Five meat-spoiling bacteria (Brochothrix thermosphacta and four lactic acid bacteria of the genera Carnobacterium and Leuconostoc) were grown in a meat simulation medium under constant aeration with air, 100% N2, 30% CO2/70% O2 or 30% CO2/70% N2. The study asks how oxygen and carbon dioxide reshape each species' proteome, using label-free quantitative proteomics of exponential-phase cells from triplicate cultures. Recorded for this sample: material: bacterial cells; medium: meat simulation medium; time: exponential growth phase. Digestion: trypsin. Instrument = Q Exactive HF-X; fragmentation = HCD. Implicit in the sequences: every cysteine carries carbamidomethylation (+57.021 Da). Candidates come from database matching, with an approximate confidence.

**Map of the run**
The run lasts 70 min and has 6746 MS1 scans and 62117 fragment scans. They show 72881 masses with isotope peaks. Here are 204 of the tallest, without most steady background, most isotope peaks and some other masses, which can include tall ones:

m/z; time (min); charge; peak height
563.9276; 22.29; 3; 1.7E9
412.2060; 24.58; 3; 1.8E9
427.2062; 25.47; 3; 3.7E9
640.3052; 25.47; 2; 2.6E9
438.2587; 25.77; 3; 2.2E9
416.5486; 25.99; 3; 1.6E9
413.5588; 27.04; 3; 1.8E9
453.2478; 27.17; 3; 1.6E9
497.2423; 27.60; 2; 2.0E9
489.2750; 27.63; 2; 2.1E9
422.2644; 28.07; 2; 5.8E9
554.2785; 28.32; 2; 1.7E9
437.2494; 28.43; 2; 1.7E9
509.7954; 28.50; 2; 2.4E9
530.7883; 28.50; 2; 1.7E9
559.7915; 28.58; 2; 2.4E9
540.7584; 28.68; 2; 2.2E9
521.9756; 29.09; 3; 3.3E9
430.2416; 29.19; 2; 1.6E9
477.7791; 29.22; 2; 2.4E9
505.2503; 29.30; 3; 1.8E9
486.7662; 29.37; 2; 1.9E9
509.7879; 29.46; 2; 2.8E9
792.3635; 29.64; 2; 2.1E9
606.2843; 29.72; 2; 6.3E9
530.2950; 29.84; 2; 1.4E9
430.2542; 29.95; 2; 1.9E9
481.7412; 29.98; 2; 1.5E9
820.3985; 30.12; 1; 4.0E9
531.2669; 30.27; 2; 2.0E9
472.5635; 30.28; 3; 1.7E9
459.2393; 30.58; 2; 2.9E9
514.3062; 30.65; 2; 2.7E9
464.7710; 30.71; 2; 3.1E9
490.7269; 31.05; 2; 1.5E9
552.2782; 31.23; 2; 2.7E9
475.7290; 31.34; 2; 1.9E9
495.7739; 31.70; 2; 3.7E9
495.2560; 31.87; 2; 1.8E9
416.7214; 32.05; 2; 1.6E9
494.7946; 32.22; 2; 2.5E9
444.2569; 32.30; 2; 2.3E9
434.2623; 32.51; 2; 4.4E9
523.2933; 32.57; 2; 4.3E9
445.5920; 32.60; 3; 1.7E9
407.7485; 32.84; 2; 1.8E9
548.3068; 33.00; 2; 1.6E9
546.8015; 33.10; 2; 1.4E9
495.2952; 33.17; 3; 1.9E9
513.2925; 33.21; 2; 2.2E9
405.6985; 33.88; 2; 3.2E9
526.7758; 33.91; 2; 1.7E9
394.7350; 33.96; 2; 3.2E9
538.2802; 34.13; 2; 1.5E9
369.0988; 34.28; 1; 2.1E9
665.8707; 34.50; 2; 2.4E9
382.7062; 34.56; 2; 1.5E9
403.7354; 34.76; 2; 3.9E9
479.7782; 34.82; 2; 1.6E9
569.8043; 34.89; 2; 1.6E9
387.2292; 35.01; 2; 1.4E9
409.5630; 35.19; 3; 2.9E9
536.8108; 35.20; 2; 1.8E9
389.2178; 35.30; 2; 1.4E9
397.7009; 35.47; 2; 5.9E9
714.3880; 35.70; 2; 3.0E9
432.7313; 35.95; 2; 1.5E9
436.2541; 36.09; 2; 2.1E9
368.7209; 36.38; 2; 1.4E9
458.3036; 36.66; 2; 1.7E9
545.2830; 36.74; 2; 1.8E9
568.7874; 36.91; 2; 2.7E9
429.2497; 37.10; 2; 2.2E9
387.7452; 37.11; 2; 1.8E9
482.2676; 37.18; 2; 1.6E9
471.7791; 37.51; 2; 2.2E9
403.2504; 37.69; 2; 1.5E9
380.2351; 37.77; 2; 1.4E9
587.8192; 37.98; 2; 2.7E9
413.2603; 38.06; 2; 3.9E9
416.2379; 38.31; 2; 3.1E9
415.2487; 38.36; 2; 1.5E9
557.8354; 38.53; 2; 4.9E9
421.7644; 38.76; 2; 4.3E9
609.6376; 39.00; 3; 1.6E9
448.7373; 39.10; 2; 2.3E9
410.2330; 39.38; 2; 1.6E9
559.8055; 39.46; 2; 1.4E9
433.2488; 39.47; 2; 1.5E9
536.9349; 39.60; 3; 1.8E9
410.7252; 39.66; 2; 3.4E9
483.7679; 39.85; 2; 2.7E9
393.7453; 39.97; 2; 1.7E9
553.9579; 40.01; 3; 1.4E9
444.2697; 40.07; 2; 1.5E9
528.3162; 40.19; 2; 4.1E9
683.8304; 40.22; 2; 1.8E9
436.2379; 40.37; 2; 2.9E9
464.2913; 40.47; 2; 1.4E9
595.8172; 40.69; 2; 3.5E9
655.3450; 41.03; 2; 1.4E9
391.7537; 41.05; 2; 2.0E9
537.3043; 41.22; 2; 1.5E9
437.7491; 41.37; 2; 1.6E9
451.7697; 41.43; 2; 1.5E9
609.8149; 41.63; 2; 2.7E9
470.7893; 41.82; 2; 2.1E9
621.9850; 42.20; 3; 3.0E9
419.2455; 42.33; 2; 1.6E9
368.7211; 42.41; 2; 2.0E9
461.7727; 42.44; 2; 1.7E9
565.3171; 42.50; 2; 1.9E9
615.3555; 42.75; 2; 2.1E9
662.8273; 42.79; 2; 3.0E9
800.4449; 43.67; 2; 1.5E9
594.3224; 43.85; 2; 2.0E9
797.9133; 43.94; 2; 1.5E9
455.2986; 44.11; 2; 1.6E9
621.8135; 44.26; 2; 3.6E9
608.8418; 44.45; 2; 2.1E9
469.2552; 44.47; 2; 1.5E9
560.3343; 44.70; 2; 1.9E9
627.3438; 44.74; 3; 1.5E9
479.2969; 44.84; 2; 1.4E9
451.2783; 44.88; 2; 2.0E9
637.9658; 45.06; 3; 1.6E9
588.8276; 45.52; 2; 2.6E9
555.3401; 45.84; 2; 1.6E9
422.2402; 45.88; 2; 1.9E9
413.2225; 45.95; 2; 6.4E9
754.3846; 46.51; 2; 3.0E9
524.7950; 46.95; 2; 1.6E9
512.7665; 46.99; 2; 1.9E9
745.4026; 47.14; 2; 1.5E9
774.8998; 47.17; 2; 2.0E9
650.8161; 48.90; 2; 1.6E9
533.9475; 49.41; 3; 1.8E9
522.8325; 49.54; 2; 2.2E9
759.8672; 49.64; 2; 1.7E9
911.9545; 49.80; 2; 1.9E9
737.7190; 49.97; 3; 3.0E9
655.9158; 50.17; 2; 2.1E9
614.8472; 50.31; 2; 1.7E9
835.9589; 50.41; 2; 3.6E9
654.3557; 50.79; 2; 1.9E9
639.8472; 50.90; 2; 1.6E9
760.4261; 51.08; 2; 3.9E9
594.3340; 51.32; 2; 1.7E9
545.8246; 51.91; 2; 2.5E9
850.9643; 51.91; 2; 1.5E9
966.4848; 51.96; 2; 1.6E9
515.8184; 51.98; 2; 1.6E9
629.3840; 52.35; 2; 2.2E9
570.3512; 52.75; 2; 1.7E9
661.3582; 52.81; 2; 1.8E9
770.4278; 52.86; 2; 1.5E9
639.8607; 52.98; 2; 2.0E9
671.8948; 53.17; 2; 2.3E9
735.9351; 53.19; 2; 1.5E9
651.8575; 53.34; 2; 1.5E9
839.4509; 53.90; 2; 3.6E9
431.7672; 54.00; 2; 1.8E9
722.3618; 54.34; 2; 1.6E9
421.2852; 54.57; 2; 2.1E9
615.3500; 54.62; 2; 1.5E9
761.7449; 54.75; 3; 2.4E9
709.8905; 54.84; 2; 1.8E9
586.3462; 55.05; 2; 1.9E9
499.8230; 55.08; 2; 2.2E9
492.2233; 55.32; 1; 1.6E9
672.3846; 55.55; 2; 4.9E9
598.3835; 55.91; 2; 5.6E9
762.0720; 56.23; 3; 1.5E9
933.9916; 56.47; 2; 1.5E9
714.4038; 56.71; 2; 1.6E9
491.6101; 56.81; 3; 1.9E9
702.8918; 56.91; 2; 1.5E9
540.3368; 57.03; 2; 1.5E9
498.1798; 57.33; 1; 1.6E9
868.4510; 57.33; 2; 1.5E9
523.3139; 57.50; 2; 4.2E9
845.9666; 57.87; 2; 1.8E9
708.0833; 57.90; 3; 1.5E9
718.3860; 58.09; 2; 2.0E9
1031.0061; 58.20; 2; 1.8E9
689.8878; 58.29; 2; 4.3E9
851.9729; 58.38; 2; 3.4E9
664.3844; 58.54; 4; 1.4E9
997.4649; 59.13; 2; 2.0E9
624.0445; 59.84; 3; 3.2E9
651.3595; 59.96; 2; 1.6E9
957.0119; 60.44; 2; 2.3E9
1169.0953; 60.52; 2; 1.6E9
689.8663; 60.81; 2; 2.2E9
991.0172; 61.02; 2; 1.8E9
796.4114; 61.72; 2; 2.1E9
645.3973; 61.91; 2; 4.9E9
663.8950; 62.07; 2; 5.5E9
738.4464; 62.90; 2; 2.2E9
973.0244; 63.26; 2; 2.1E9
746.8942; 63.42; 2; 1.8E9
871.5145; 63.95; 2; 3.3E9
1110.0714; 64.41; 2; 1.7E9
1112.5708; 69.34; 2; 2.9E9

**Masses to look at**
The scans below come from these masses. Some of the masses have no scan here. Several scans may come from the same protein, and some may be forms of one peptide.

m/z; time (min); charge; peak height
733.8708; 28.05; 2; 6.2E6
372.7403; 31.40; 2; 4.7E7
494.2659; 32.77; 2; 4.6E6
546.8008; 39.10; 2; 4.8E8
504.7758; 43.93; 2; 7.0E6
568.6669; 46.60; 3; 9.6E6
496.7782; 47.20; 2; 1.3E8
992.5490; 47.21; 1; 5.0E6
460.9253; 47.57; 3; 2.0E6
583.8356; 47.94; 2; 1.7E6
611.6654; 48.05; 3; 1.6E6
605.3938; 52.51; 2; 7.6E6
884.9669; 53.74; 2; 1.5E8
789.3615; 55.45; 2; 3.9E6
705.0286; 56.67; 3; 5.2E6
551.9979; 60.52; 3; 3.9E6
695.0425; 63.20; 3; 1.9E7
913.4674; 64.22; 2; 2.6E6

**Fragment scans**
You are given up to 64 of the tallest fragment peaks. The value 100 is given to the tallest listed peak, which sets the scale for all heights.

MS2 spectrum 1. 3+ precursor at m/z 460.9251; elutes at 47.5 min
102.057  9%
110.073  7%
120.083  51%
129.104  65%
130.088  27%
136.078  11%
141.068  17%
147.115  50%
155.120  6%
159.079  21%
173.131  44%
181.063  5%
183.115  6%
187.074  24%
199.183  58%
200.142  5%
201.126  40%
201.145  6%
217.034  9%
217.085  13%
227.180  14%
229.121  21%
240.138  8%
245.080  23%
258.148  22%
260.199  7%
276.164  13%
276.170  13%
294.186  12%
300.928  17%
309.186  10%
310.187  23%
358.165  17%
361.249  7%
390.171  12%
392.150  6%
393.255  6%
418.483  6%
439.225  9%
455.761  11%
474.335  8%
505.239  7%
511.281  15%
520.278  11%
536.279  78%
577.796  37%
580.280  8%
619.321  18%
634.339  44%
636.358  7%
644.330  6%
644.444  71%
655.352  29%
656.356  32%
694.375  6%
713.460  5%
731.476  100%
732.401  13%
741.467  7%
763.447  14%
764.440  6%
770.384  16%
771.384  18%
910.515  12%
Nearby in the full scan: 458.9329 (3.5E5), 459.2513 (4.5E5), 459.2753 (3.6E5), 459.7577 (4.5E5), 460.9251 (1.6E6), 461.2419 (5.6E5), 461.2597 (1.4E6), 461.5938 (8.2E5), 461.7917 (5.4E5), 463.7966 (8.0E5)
ID: ILDEFKVPYEK
ID confidence: almost certain, 99%
Source protein: N5-carboxyaminoimidazole ribonucleotide mutase (purE, A0A5F0MY69)
Annotated peaks:
147.115,y1
439.225,y3
536.279,y4
763.447,y6
910.515,y7
455.761,y7(2+)
520.278,y8(2+)
577.796,y9(2+)
634.339,y10(2+)
227.180,b2
129.104,y1-18
130.088,y1-17
258.148,y2-18
511.281,y8-18(2+)
199.183,a2
358.165,int LDE
390.171,int PYE
392.150,int DEF
505.239,int LDEF
102.057,immonium E
120.083,immonium F
136.078,immonium Y

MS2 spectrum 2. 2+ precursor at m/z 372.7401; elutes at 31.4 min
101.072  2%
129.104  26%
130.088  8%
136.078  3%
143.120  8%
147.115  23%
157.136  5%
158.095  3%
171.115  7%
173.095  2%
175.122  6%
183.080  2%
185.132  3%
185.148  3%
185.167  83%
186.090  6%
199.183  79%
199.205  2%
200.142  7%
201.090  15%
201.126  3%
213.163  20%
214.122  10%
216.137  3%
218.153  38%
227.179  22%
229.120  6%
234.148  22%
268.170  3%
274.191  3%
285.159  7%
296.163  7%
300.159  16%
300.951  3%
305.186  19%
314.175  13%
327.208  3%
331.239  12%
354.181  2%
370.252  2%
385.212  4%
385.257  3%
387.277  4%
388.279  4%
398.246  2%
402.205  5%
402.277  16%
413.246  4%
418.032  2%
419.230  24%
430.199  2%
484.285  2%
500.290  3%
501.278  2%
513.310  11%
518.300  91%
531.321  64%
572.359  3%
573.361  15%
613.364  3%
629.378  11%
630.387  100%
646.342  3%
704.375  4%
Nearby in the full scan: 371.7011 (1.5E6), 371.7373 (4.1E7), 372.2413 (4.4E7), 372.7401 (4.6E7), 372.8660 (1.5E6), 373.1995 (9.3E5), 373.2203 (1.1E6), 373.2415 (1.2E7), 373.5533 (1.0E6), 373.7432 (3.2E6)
ID: LLVNASK
ID confidence: highly likely, 90%
Source protein: Antibiotic biosynthesis monooxygenase (CKN69_05855, A0A2R8A321)
Annotated peaks:
147.115,y1
234.148,y2
305.186,y3
419.230,y4
518.300,y5
227.179,b2
129.104,y1-18
130.088,y1-17
216.137,y2-18
402.205,y4-17
500.290,y5-18
501.278,y5-17
199.183,a2
285.159,int VNA
327.208,int LVN
398.246,int LVNA
Likely co-fragmented peptide: IVEAIAK, 2+, precursor 372.24. Ions: b2 213.163, y2 218.153, y3 331.239, y4 402.277, b4 413.246, y5 531.321, y6 630.387

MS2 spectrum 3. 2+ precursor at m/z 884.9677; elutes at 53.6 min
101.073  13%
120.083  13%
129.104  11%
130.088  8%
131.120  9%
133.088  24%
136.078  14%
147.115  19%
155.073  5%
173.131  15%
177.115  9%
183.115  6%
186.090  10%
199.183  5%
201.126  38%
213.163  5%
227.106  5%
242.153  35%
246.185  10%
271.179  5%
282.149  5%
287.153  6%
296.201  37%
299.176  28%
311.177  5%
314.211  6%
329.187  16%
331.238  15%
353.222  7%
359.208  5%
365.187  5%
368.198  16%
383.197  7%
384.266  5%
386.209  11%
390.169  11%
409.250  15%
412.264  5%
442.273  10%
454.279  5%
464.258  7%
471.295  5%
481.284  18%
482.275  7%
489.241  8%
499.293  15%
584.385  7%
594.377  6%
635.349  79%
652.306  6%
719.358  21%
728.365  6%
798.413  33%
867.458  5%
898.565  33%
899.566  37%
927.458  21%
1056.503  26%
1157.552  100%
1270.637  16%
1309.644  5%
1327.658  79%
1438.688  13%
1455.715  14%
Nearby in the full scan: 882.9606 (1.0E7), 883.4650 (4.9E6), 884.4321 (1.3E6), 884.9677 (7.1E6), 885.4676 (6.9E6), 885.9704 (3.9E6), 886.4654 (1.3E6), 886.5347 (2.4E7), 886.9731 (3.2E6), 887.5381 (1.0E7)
ID: LSIQGITEEYPEYVK
ID confidence: almost certain, 99%
Source protein: Ribosomal processing cysteine protease Prp (CKN69_11540, A0A2R8A1M4)
Annotated peaks:
147.115,y1
246.185,y2
409.250,y3
635.349,y5
798.413,y6
927.458,y7
1056.503,y8
1157.552,y9
1270.637,y10
1327.658,y11
1455.715,y12
728.365,y12(2+)
201.126,b2
314.211,b3
442.273,b4
499.293,b5
129.104,y1-18
130.088,y1-17
1309.644,y11-18
1438.688,y12-17
719.358,y12-18(2+)
183.115,b2-18
296.201,b3-18
481.284,b5-18
173.131,a2
471.295,a5
186.090,int QG
227.106,int PE
242.153,int IQ
299.176,int IQG
311.177,int SIQ-18
329.187,int SIQ
386.209,int SIQG
390.169,int EYP
412.264,int IQGI
489.241,int PEYV
101.073,immonium Q
136.078,immonium Y

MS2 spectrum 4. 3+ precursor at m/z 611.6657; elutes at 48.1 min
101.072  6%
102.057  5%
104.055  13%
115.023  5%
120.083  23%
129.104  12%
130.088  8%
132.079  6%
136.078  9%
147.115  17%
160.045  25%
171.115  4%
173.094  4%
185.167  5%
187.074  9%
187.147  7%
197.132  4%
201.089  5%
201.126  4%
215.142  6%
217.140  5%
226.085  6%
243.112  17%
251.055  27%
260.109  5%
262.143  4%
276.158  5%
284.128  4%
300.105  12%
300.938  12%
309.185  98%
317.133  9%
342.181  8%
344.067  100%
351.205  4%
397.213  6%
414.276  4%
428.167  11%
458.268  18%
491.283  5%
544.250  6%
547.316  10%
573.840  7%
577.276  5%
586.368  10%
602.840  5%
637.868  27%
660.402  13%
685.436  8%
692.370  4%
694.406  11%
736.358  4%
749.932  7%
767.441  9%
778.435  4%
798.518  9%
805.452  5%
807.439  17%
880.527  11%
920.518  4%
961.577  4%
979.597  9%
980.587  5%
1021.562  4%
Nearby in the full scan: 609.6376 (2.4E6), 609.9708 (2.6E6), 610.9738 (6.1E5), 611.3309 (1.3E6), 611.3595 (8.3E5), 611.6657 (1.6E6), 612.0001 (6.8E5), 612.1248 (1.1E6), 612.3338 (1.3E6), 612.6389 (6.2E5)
ID: EGMQLGAANYLVKPVDK
ID confidence: almost certain, 99%
Source protein: DNA-binding response regulator (CKN69_04175, A0A7Z8D047)
Annotated peaks:
147.115,y1
262.143,y2
458.268,y4
586.368,y5
685.436,y6
798.518,y7
961.577,y8
573.840,y10(2+)
637.868,y12(2+)
694.406,y13(2+)
187.074,b2
129.104,y1-18
130.088,y1-17
749.932,y14-17(2+)
300.105,b3-18
428.167,b4-18
102.057,a1
317.133,int GMQ
101.072,immonium Q
104.055,immonium M
136.078,immonium Y

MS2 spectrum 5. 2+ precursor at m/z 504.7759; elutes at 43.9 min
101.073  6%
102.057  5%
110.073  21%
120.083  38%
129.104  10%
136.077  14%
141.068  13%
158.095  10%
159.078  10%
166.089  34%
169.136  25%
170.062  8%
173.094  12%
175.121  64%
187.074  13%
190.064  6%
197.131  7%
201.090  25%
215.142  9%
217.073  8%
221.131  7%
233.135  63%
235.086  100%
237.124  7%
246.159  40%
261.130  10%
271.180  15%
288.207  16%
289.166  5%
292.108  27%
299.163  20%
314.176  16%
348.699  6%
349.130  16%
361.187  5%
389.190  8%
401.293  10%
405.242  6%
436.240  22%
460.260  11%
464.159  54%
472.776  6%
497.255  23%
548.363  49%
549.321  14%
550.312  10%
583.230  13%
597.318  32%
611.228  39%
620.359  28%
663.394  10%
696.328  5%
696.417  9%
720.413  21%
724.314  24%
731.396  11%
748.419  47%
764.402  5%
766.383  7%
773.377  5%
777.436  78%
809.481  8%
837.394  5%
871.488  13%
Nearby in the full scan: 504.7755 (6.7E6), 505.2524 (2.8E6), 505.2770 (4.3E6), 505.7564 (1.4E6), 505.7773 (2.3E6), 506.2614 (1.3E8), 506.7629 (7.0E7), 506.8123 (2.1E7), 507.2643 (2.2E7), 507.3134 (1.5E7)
ID: M[Oxidation]IQALFNR
ID confidence: almost certain, 99%
Source protein: Ribosomal processing cysteine protease Prp (CKN69_11540, A0A2R8A1M4)
Annotated peaks:
175.121,y1
289.166,y2
436.240,y3
549.321,y4
620.359,y5
748.419,y6
261.130,b2
389.190,b3
158.095,y1-17
731.396,y6-17
197.131,b2-64
233.135,a2
472.776,p-64(2+)
460.260,int QALF
101.073,immonium Q
120.083,immonium F

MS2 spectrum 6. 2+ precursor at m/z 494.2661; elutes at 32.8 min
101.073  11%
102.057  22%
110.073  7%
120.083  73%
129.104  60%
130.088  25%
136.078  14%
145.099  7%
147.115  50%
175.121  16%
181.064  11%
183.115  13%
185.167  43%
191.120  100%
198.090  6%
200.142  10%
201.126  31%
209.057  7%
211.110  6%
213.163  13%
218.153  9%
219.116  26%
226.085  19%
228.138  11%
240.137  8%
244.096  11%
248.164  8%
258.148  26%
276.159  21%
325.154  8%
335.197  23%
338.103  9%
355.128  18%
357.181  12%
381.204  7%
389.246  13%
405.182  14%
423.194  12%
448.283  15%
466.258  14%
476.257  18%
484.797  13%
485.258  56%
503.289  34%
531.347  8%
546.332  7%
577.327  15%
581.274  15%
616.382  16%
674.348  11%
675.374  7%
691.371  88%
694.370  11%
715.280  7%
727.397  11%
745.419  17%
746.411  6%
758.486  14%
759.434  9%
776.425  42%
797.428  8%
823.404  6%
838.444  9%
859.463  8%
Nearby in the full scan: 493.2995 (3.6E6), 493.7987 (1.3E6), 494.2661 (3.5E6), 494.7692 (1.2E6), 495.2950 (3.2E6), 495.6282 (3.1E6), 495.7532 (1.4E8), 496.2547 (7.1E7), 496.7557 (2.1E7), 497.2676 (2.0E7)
ID: QNELNIEK
ID confidence: almost certain, 99%
Source protein: Bacterial membrane protein YfhO (CKN69_12305, A0A7Z8G383)
Annotated peaks:
147.115,y1
276.159,y2
389.246,y3
503.289,y4
745.419,y6
859.463,y7
129.104,y1-18
130.088,y1-17
258.148,y2-18
226.085,b2-17
355.128,b3-17
581.274,b5-18
823.404,b7-18
101.073,a1
485.258,p-18(2+)
357.181,int NEL
102.057,immonium E

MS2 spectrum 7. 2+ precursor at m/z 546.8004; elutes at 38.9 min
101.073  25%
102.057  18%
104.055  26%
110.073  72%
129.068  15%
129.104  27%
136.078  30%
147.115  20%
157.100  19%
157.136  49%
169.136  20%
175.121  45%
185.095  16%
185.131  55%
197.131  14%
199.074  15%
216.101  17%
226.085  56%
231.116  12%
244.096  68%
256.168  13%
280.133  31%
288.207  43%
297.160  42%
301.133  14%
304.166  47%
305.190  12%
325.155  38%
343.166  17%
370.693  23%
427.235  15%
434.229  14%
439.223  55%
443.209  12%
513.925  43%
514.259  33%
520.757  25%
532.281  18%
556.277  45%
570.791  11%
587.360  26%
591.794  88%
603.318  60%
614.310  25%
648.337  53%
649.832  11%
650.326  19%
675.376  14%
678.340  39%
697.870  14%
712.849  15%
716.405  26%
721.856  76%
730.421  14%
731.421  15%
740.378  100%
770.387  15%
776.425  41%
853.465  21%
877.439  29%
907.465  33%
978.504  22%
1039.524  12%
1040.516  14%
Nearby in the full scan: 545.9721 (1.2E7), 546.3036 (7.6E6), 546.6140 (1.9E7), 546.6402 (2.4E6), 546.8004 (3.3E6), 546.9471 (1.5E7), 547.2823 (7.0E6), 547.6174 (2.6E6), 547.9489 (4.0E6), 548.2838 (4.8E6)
ID: LAMTQIEGTK via the M+1 peak
ID confidence: highly likely, 90%
Source protein: Pyruvate kinase (pyk, A0A2R8A0K1)
Annotated peaks:
147.115,y1
434.229,y4
675.376,y6
776.425,y7
907.465,y8
978.504,y9
185.131,b2
129.104,y1-18
770.387,b7-17
157.136,a2
101.073,immonium Q
102.057,immonium E
104.055,immonium M
Likely co-fragmented peptide: ENVLAAYHHAVEER, 3+, precursor 546.61. Ions: y1 175.121, b2 244.096, y2 304.166, b3 343.166, y4 532.281, y5 603.318, y6 740.378, y7 877.439

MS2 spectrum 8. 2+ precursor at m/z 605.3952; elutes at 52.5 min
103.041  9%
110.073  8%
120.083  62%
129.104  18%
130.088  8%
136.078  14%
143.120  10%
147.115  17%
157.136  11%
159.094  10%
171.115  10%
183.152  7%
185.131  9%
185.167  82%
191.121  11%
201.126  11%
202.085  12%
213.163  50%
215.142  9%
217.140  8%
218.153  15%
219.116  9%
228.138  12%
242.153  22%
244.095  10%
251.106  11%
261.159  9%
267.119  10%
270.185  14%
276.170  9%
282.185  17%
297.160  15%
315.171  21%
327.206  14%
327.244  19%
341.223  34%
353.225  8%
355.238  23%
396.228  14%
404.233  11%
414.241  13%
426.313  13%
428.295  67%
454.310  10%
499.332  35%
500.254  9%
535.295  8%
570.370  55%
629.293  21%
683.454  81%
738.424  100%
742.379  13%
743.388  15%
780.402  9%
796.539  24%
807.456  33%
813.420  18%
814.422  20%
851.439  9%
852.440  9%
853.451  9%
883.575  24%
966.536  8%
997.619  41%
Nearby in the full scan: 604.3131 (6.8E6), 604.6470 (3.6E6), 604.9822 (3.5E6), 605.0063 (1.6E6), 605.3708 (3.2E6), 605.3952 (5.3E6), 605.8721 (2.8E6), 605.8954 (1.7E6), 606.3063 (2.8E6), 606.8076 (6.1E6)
ID: VLNSLLAAPIAK
ID confidence: highly likely, 90%
Source protein: Bacterial membrane protein YfhO (CKN69_12305, A0A7Z8G383)
Annotated peaks:
147.115,y1
218.153,y2
428.295,y4
499.332,y5
570.370,y6
683.454,y7
796.539,y8
883.575,y9
997.619,y10
213.163,b2
327.206,b3
414.241,b4
129.104,y1-18
130.088,y1-17
201.126,y2-17
396.228,b4-18
185.167,a2
157.136,int LA-28
185.131,int LA
202.085,int NS
228.138,int LN
282.185,int API
297.160,int LNS-18
315.171,int LNS
353.225,int LAAP

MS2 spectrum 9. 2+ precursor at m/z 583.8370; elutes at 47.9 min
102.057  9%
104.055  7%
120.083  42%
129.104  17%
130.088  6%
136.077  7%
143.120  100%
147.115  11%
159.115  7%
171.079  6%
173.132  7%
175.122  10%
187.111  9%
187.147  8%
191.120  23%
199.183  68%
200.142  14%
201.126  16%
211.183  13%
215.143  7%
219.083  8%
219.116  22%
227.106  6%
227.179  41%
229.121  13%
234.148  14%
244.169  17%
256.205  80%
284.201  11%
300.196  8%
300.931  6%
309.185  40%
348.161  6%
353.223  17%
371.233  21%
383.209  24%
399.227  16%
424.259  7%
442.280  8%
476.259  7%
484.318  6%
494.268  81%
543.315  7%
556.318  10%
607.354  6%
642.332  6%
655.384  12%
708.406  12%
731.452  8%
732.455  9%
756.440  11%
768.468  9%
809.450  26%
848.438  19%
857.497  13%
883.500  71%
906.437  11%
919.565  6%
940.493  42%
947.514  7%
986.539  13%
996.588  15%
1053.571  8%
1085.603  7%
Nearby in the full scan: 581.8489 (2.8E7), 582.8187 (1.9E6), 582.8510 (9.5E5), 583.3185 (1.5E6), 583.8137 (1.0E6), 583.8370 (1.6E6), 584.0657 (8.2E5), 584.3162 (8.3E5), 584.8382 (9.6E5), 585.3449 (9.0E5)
ID: ILMTTIPYSK
ID confidence: almost certain, 99%
Source protein: Bacterial membrane protein YfhO (CKN69_12305, A0A7Z8G383)
Annotated peaks:
147.115,y1
234.148,y2
494.268,y4
607.354,y5
708.406,y6
809.450,y7
940.493,y8
1053.571,y9
227.179,b2
129.104,y1-18
130.088,y1-17
476.259,y4-18
199.183,a2
348.161,int PYS
104.055,immonium M
136.077,immonium Y

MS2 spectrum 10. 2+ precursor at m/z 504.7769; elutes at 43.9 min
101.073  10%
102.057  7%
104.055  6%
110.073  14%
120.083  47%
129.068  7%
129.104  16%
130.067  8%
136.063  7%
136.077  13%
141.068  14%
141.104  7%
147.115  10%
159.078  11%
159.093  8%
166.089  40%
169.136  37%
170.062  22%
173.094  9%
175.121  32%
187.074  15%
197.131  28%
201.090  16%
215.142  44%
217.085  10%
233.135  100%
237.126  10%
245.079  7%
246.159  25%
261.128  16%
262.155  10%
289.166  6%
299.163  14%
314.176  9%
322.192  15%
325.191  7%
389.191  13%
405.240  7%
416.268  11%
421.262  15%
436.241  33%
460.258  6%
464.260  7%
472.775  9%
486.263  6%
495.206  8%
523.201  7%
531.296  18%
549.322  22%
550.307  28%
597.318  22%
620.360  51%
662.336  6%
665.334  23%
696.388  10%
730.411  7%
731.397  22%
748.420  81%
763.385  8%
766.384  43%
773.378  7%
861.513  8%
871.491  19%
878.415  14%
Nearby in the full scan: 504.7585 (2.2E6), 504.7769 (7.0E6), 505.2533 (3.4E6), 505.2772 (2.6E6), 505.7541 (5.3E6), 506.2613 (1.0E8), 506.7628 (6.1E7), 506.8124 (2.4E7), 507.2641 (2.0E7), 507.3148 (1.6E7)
Same precursor as scan 5 and at about the same time. Shared peaks include that scan's b2, b3, y1, y2, y3, y4, y5 and y6.
ID: M[Oxidation]IQALFNR
ID confidence: almost certain, 99%
Source protein: Ribosomal processing cysteine protease Prp (CKN69_11540, A0A2R8A1M4)
Annotated peaks:
175.121,y1
289.166,y2
436.241,y3
549.322,y4
620.360,y5
748.420,y6
861.513,y7
261.128,b2
389.191,b3
731.397,y6-17
197.131,b2-64
325.191,b3-64
233.135,a2
472.775,p-64(2+)
460.258,int QALF
101.073,immonium Q
104.055,immonium M
120.083,immonium F

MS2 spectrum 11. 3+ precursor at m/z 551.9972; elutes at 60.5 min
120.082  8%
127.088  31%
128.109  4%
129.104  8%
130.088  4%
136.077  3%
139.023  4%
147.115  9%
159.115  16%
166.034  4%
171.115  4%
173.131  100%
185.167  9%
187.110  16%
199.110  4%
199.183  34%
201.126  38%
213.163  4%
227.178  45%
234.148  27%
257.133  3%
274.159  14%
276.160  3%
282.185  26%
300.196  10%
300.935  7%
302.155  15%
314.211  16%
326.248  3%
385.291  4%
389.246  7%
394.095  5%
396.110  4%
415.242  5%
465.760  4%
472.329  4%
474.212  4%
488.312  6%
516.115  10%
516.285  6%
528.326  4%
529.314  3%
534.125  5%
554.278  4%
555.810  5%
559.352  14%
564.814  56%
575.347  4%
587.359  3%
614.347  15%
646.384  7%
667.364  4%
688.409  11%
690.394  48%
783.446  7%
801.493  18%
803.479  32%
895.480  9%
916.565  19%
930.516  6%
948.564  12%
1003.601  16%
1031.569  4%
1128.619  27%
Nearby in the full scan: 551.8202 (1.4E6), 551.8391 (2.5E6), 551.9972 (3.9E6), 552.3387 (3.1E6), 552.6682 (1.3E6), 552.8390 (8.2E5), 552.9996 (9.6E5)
ID: SILLVPTFHALLDSK
ID confidence: almost certain, 99%
Source protein: Bacterial membrane protein YfhO (CKN69_12305, A0A7Z8G383)
Annotated peaks:
147.115,y1
234.148,y2
575.347,y5
646.384,y6
783.446,y7
930.516,y8
465.760,y8(2+)
1031.569,y9
516.285,y9(2+)
1128.619,y10
564.814,y10(2+)
614.347,y11(2+)
201.126,b2
314.211,b3
129.104,y1-18
130.088,y1-17
555.810,y10-18(2+)
173.131,a2
326.248,int LLV
554.278,int PTFHA
667.364,int PTFHAL
120.082,immonium F

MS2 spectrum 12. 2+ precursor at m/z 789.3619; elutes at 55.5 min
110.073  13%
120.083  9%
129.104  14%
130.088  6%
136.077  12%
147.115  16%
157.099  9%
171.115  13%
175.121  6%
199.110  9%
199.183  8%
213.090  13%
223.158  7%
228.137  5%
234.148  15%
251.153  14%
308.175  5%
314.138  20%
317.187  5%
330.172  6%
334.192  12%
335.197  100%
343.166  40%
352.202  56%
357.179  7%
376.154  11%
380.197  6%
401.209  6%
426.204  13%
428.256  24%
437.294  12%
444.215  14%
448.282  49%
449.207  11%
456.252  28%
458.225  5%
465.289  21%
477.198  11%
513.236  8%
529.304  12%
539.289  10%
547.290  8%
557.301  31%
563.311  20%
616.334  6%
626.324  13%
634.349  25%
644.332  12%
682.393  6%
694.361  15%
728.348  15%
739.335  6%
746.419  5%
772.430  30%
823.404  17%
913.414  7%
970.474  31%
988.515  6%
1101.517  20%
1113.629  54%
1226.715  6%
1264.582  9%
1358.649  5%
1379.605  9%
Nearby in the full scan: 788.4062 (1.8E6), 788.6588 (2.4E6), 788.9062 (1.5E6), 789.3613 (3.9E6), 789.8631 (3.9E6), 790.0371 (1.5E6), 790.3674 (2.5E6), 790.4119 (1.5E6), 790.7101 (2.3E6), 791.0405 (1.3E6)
ID: TPDYMFEFAETAR
ID confidence: almost certain, 99%
Source protein: N5-carboxyaminoimidazole ribonucleotide mutase (purE, A0A5F0MY69)
Annotated peaks:
175.121,y1
547.290,y5
694.361,y6
823.404,y7
970.474,y8
1101.517,y9
1264.582,y10
1379.605,y11
199.110,b2
314.138,b3
171.115,a2
120.083,immonium F
136.077,immonium Y

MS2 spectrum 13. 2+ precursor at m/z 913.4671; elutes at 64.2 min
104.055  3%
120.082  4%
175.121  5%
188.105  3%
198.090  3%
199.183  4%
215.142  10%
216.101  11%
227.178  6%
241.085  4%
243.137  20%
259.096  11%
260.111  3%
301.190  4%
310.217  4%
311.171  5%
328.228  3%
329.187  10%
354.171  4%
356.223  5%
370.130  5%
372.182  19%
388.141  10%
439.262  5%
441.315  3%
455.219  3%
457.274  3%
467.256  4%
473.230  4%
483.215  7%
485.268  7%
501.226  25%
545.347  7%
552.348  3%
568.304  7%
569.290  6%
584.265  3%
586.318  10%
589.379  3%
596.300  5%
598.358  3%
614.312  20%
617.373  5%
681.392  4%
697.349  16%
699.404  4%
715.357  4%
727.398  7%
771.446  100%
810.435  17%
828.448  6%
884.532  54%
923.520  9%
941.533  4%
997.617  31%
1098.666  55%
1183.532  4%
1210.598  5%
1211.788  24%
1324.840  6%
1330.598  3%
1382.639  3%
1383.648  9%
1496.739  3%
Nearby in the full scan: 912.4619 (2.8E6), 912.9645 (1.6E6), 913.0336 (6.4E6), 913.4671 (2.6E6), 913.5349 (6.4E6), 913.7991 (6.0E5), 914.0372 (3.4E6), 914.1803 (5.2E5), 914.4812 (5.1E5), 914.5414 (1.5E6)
ID: NTLLGDPTSFFYSFSK via the M+2 peak
ID confidence: less likely, 35%
Source protein: Bacterial membrane protein YfhO (CKN69_12305, A0A7Z8G383), if the peptide is right
Annotated peaks:
1210.598,y10
1382.639,y12
216.101,b2
329.187,b3
198.090,b2-18
311.171,b3-18
188.105,a2
301.190,a3
120.082,immonium F
1383.648,y12 13C

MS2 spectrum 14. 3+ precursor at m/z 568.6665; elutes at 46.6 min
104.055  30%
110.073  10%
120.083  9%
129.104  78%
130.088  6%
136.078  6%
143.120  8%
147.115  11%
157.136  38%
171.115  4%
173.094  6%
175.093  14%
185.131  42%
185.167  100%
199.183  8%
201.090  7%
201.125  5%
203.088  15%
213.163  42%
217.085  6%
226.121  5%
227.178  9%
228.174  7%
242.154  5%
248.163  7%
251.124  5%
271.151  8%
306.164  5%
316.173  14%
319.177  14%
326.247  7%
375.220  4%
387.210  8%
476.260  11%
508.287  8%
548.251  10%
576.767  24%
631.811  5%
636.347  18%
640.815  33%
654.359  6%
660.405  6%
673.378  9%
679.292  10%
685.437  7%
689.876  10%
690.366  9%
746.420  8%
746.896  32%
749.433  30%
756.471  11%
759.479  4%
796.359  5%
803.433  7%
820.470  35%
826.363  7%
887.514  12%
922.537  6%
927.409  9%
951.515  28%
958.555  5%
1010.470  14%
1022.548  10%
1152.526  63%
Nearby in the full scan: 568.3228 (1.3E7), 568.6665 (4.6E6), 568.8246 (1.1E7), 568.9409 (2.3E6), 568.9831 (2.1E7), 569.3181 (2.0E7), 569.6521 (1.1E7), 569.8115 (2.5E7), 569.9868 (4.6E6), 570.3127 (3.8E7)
ID: VIIAGAGGAAHLPGMVAAK
ID confidence: highly likely, 90%
Source protein: N5-carboxyaminoimidazole ribonucleotide mutase (purE, A0A5F0MY69)
Annotated peaks:
147.115,y1
673.378,y7
654.359,y15(2+)
689.876,y16(2+)
746.420,y17(2+)
213.163,b2
326.247,b3
129.104,y1-18
130.088,y1-17
201.125,y2-17
185.167,a2
242.154,int IAG
104.055,immonium M
110.073,immonium H
Likely co-fragmented peptide: VILVKPQTFMNDSGR, 3+, precursor 568.98. Ions: y3 319.177, y5 548.251, y6 679.292, y7 826.363, y8 927.409, y10 1152.526

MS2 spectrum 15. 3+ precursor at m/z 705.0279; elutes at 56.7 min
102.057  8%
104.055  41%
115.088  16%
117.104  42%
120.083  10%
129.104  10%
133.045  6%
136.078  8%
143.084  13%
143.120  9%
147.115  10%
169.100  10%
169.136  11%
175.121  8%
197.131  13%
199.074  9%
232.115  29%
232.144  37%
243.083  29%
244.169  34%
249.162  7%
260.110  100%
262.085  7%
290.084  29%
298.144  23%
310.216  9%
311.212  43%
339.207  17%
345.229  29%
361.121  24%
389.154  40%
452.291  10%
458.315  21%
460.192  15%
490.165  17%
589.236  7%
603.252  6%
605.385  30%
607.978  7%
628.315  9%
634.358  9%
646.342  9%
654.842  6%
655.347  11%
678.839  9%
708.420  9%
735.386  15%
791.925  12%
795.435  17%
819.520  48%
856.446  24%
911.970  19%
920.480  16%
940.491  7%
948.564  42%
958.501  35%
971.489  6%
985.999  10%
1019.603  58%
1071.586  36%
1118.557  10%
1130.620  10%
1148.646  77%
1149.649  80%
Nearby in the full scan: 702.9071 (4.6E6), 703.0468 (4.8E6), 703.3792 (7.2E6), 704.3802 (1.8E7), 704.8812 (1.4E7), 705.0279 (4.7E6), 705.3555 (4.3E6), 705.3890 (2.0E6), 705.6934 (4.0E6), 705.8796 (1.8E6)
ID: AAMQEILTHFEQNVEQPK
ID confidence: almost certain, 99%
Source protein: DNA-binding response regulator (CKN69_04175, A0A7Z8D047)
Annotated peaks:
147.115,y1
244.169,y2
971.489,y8
1118.557,y9
628.315,y10(2+)
678.839,y11(2+)
735.386,y12(2+)
791.925,y13(2+)
856.446,y14(2+)
920.480,y15(2+)
985.999,y16(2+)
143.084,b2
129.104,y1-18
911.970,y15-17(2+)
115.088,a2
102.057,immonium E
104.055,immonium M
120.083,immonium F
Likely co-fragmented peptide: VCEAELTFIIGR, 2+, precursor 704.38. Ions: y1 175.121, y2 232.144, b2 260.110, y3 345.229, b3 389.154, y4 458.315, b4 460.192, b5 589.236, y5 605.385, y7 819.520, y8 948.564, y9 1019.603, y10 1148.646

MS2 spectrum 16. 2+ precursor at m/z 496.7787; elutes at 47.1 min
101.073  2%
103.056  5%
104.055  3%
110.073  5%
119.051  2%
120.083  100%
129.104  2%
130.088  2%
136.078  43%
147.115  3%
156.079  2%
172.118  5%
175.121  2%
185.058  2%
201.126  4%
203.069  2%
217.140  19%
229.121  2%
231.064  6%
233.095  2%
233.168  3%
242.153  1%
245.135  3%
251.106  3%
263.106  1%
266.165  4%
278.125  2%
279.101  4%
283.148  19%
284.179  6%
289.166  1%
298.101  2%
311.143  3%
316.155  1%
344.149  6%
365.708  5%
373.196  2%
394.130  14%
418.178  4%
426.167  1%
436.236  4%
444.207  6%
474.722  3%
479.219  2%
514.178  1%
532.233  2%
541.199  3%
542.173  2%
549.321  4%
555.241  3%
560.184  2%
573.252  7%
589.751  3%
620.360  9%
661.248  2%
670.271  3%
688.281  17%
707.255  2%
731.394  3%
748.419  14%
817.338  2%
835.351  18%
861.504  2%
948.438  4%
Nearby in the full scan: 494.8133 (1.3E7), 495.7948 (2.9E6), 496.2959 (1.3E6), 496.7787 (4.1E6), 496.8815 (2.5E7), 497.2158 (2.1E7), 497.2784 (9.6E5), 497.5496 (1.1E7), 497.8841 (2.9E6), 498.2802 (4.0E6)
Against scan 5, the neutral mass is about 15.99 Da lighter. The peaks in common include scan 5's y1, y2, y3, y4, y5 and y6. Moved by the same mass: that scan's b2 to 245.135, b3 to 373.196.
ID: MIQALFNR
ID confidence: almost certain, 99%
Source protein: Ribosomal processing cysteine protease Prp (CKN69_11540, A0A2R8A1M4)
Annotated peaks:
175.121,y1
289.166,y2
436.236,y3
549.321,y4
620.360,y5
748.419,y6
861.504,y7
245.135,b2
373.196,b3
731.394,y6-17
217.140,a2
242.153,int IQ
101.073,immonium Q
104.055,immonium M
120.083,immonium F
Likely co-fragmented peptide: FYDDLFDECHK, 3+, precursor 496.88. Ions: y1 147.115, b2 311.143, y3 444.207, b4 541.199, y4 573.252, y5 688.281, y6 835.351, y7 948.438

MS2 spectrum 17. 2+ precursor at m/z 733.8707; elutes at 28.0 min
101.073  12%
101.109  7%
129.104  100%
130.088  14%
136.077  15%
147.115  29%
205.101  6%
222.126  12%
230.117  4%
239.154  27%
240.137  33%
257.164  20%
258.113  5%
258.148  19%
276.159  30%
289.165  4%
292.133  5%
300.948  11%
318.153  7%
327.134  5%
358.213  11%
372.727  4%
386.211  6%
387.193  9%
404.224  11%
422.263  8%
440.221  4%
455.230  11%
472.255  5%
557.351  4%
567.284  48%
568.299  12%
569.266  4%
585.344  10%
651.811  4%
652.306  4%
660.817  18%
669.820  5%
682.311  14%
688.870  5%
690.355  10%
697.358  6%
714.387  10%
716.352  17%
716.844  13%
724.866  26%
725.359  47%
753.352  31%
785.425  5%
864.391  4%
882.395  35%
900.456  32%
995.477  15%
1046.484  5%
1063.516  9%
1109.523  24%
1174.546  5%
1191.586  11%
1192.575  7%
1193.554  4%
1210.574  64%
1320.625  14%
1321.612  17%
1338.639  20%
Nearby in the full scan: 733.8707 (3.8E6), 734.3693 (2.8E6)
ID: not identified

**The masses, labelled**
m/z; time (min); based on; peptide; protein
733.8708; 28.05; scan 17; unknown; -
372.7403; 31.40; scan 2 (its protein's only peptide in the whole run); LLVNASK; Antibiotic biosynthesis monooxygenase (A0A2R8A321) (rests on one peptide)
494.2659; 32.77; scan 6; QNELNIEK; Bacterial membrane protein YfhO (A0A7Z8G383)
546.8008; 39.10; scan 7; LAMTQIEGTK via the M+1 peak; pyk
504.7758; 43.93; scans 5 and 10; M[Oxidation]IQALFNR; Ribosomal processing cysteine protease Prp (A0A2R8A1M4)
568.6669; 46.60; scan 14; VIIAGAGGAAHLPGMVAAK; purE
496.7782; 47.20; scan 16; MIQALFNR; Ribosomal processing cysteine protease Prp (A0A2R8A1M4)
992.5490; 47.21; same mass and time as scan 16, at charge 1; MIQALFNR; Ribosomal processing cysteine protease Prp (A0A2R8A1M4)
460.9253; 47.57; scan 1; ILDEFKVPYEK; purE
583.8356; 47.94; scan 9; ILMTTIPYSK; Bacterial membrane protein YfhO (A0A7Z8G383)
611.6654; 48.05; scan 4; EGMQLGAANYLVKPVDK; DNA-binding response regulator (A0A7Z8D047)
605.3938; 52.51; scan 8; VLNSLLAAPIAK; Bacterial membrane protein YfhO (A0A7Z8G383)
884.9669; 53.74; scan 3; LSIQGITEEYPEYVK; Ribosomal processing cysteine protease Prp (A0A2R8A1M4)
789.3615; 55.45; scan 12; TPDYMFEFAETAR; purE
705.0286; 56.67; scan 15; AAMQEILTHFEQNVEQPK; DNA-binding response regulator (A0A7Z8D047)
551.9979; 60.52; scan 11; SILLVPTFHALLDSK; Bacterial membrane protein YfhO (A0A7Z8G383)
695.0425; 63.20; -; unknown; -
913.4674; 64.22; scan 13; NTLLGDPTSFFYSFSK via the M+2 peak (only a guess); Bacterial membrane protein YfhO (A0A7Z8G383), if the peptide is right

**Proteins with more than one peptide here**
- Scans 1, 12 and 14: 3 peptides of N5-carboxyaminoimidazole ribonucleotide mutase (purE, A0A5F0MY69). These scans cover residues 16-26, 34-46 and 52-70 of its 154 residues.
- Scans 3, 5, 10 and 16: 2 peptides of Ribosomal processing cysteine protease Prp (CKN69_11540, A0A2R8A1M4). These scans cover residues 1-8 and 94-108 of its 110 residues.
- Scans 4 and 15: 2 peptides of DNA-binding response regulator (CKN69_04175, A0A7Z8D047). These scans cover residues 93-109 and 297-314 of its 483 residues.
- Scans 6, 8, 9 and 11: 4 peptides of Bacterial membrane protein YfhO (CKN69_12305, A0A7Z8G383). These scans cover residues 255-269, 810-817, 835-844 and 860-871 of its 915 residues. Scan 13 may belong here too.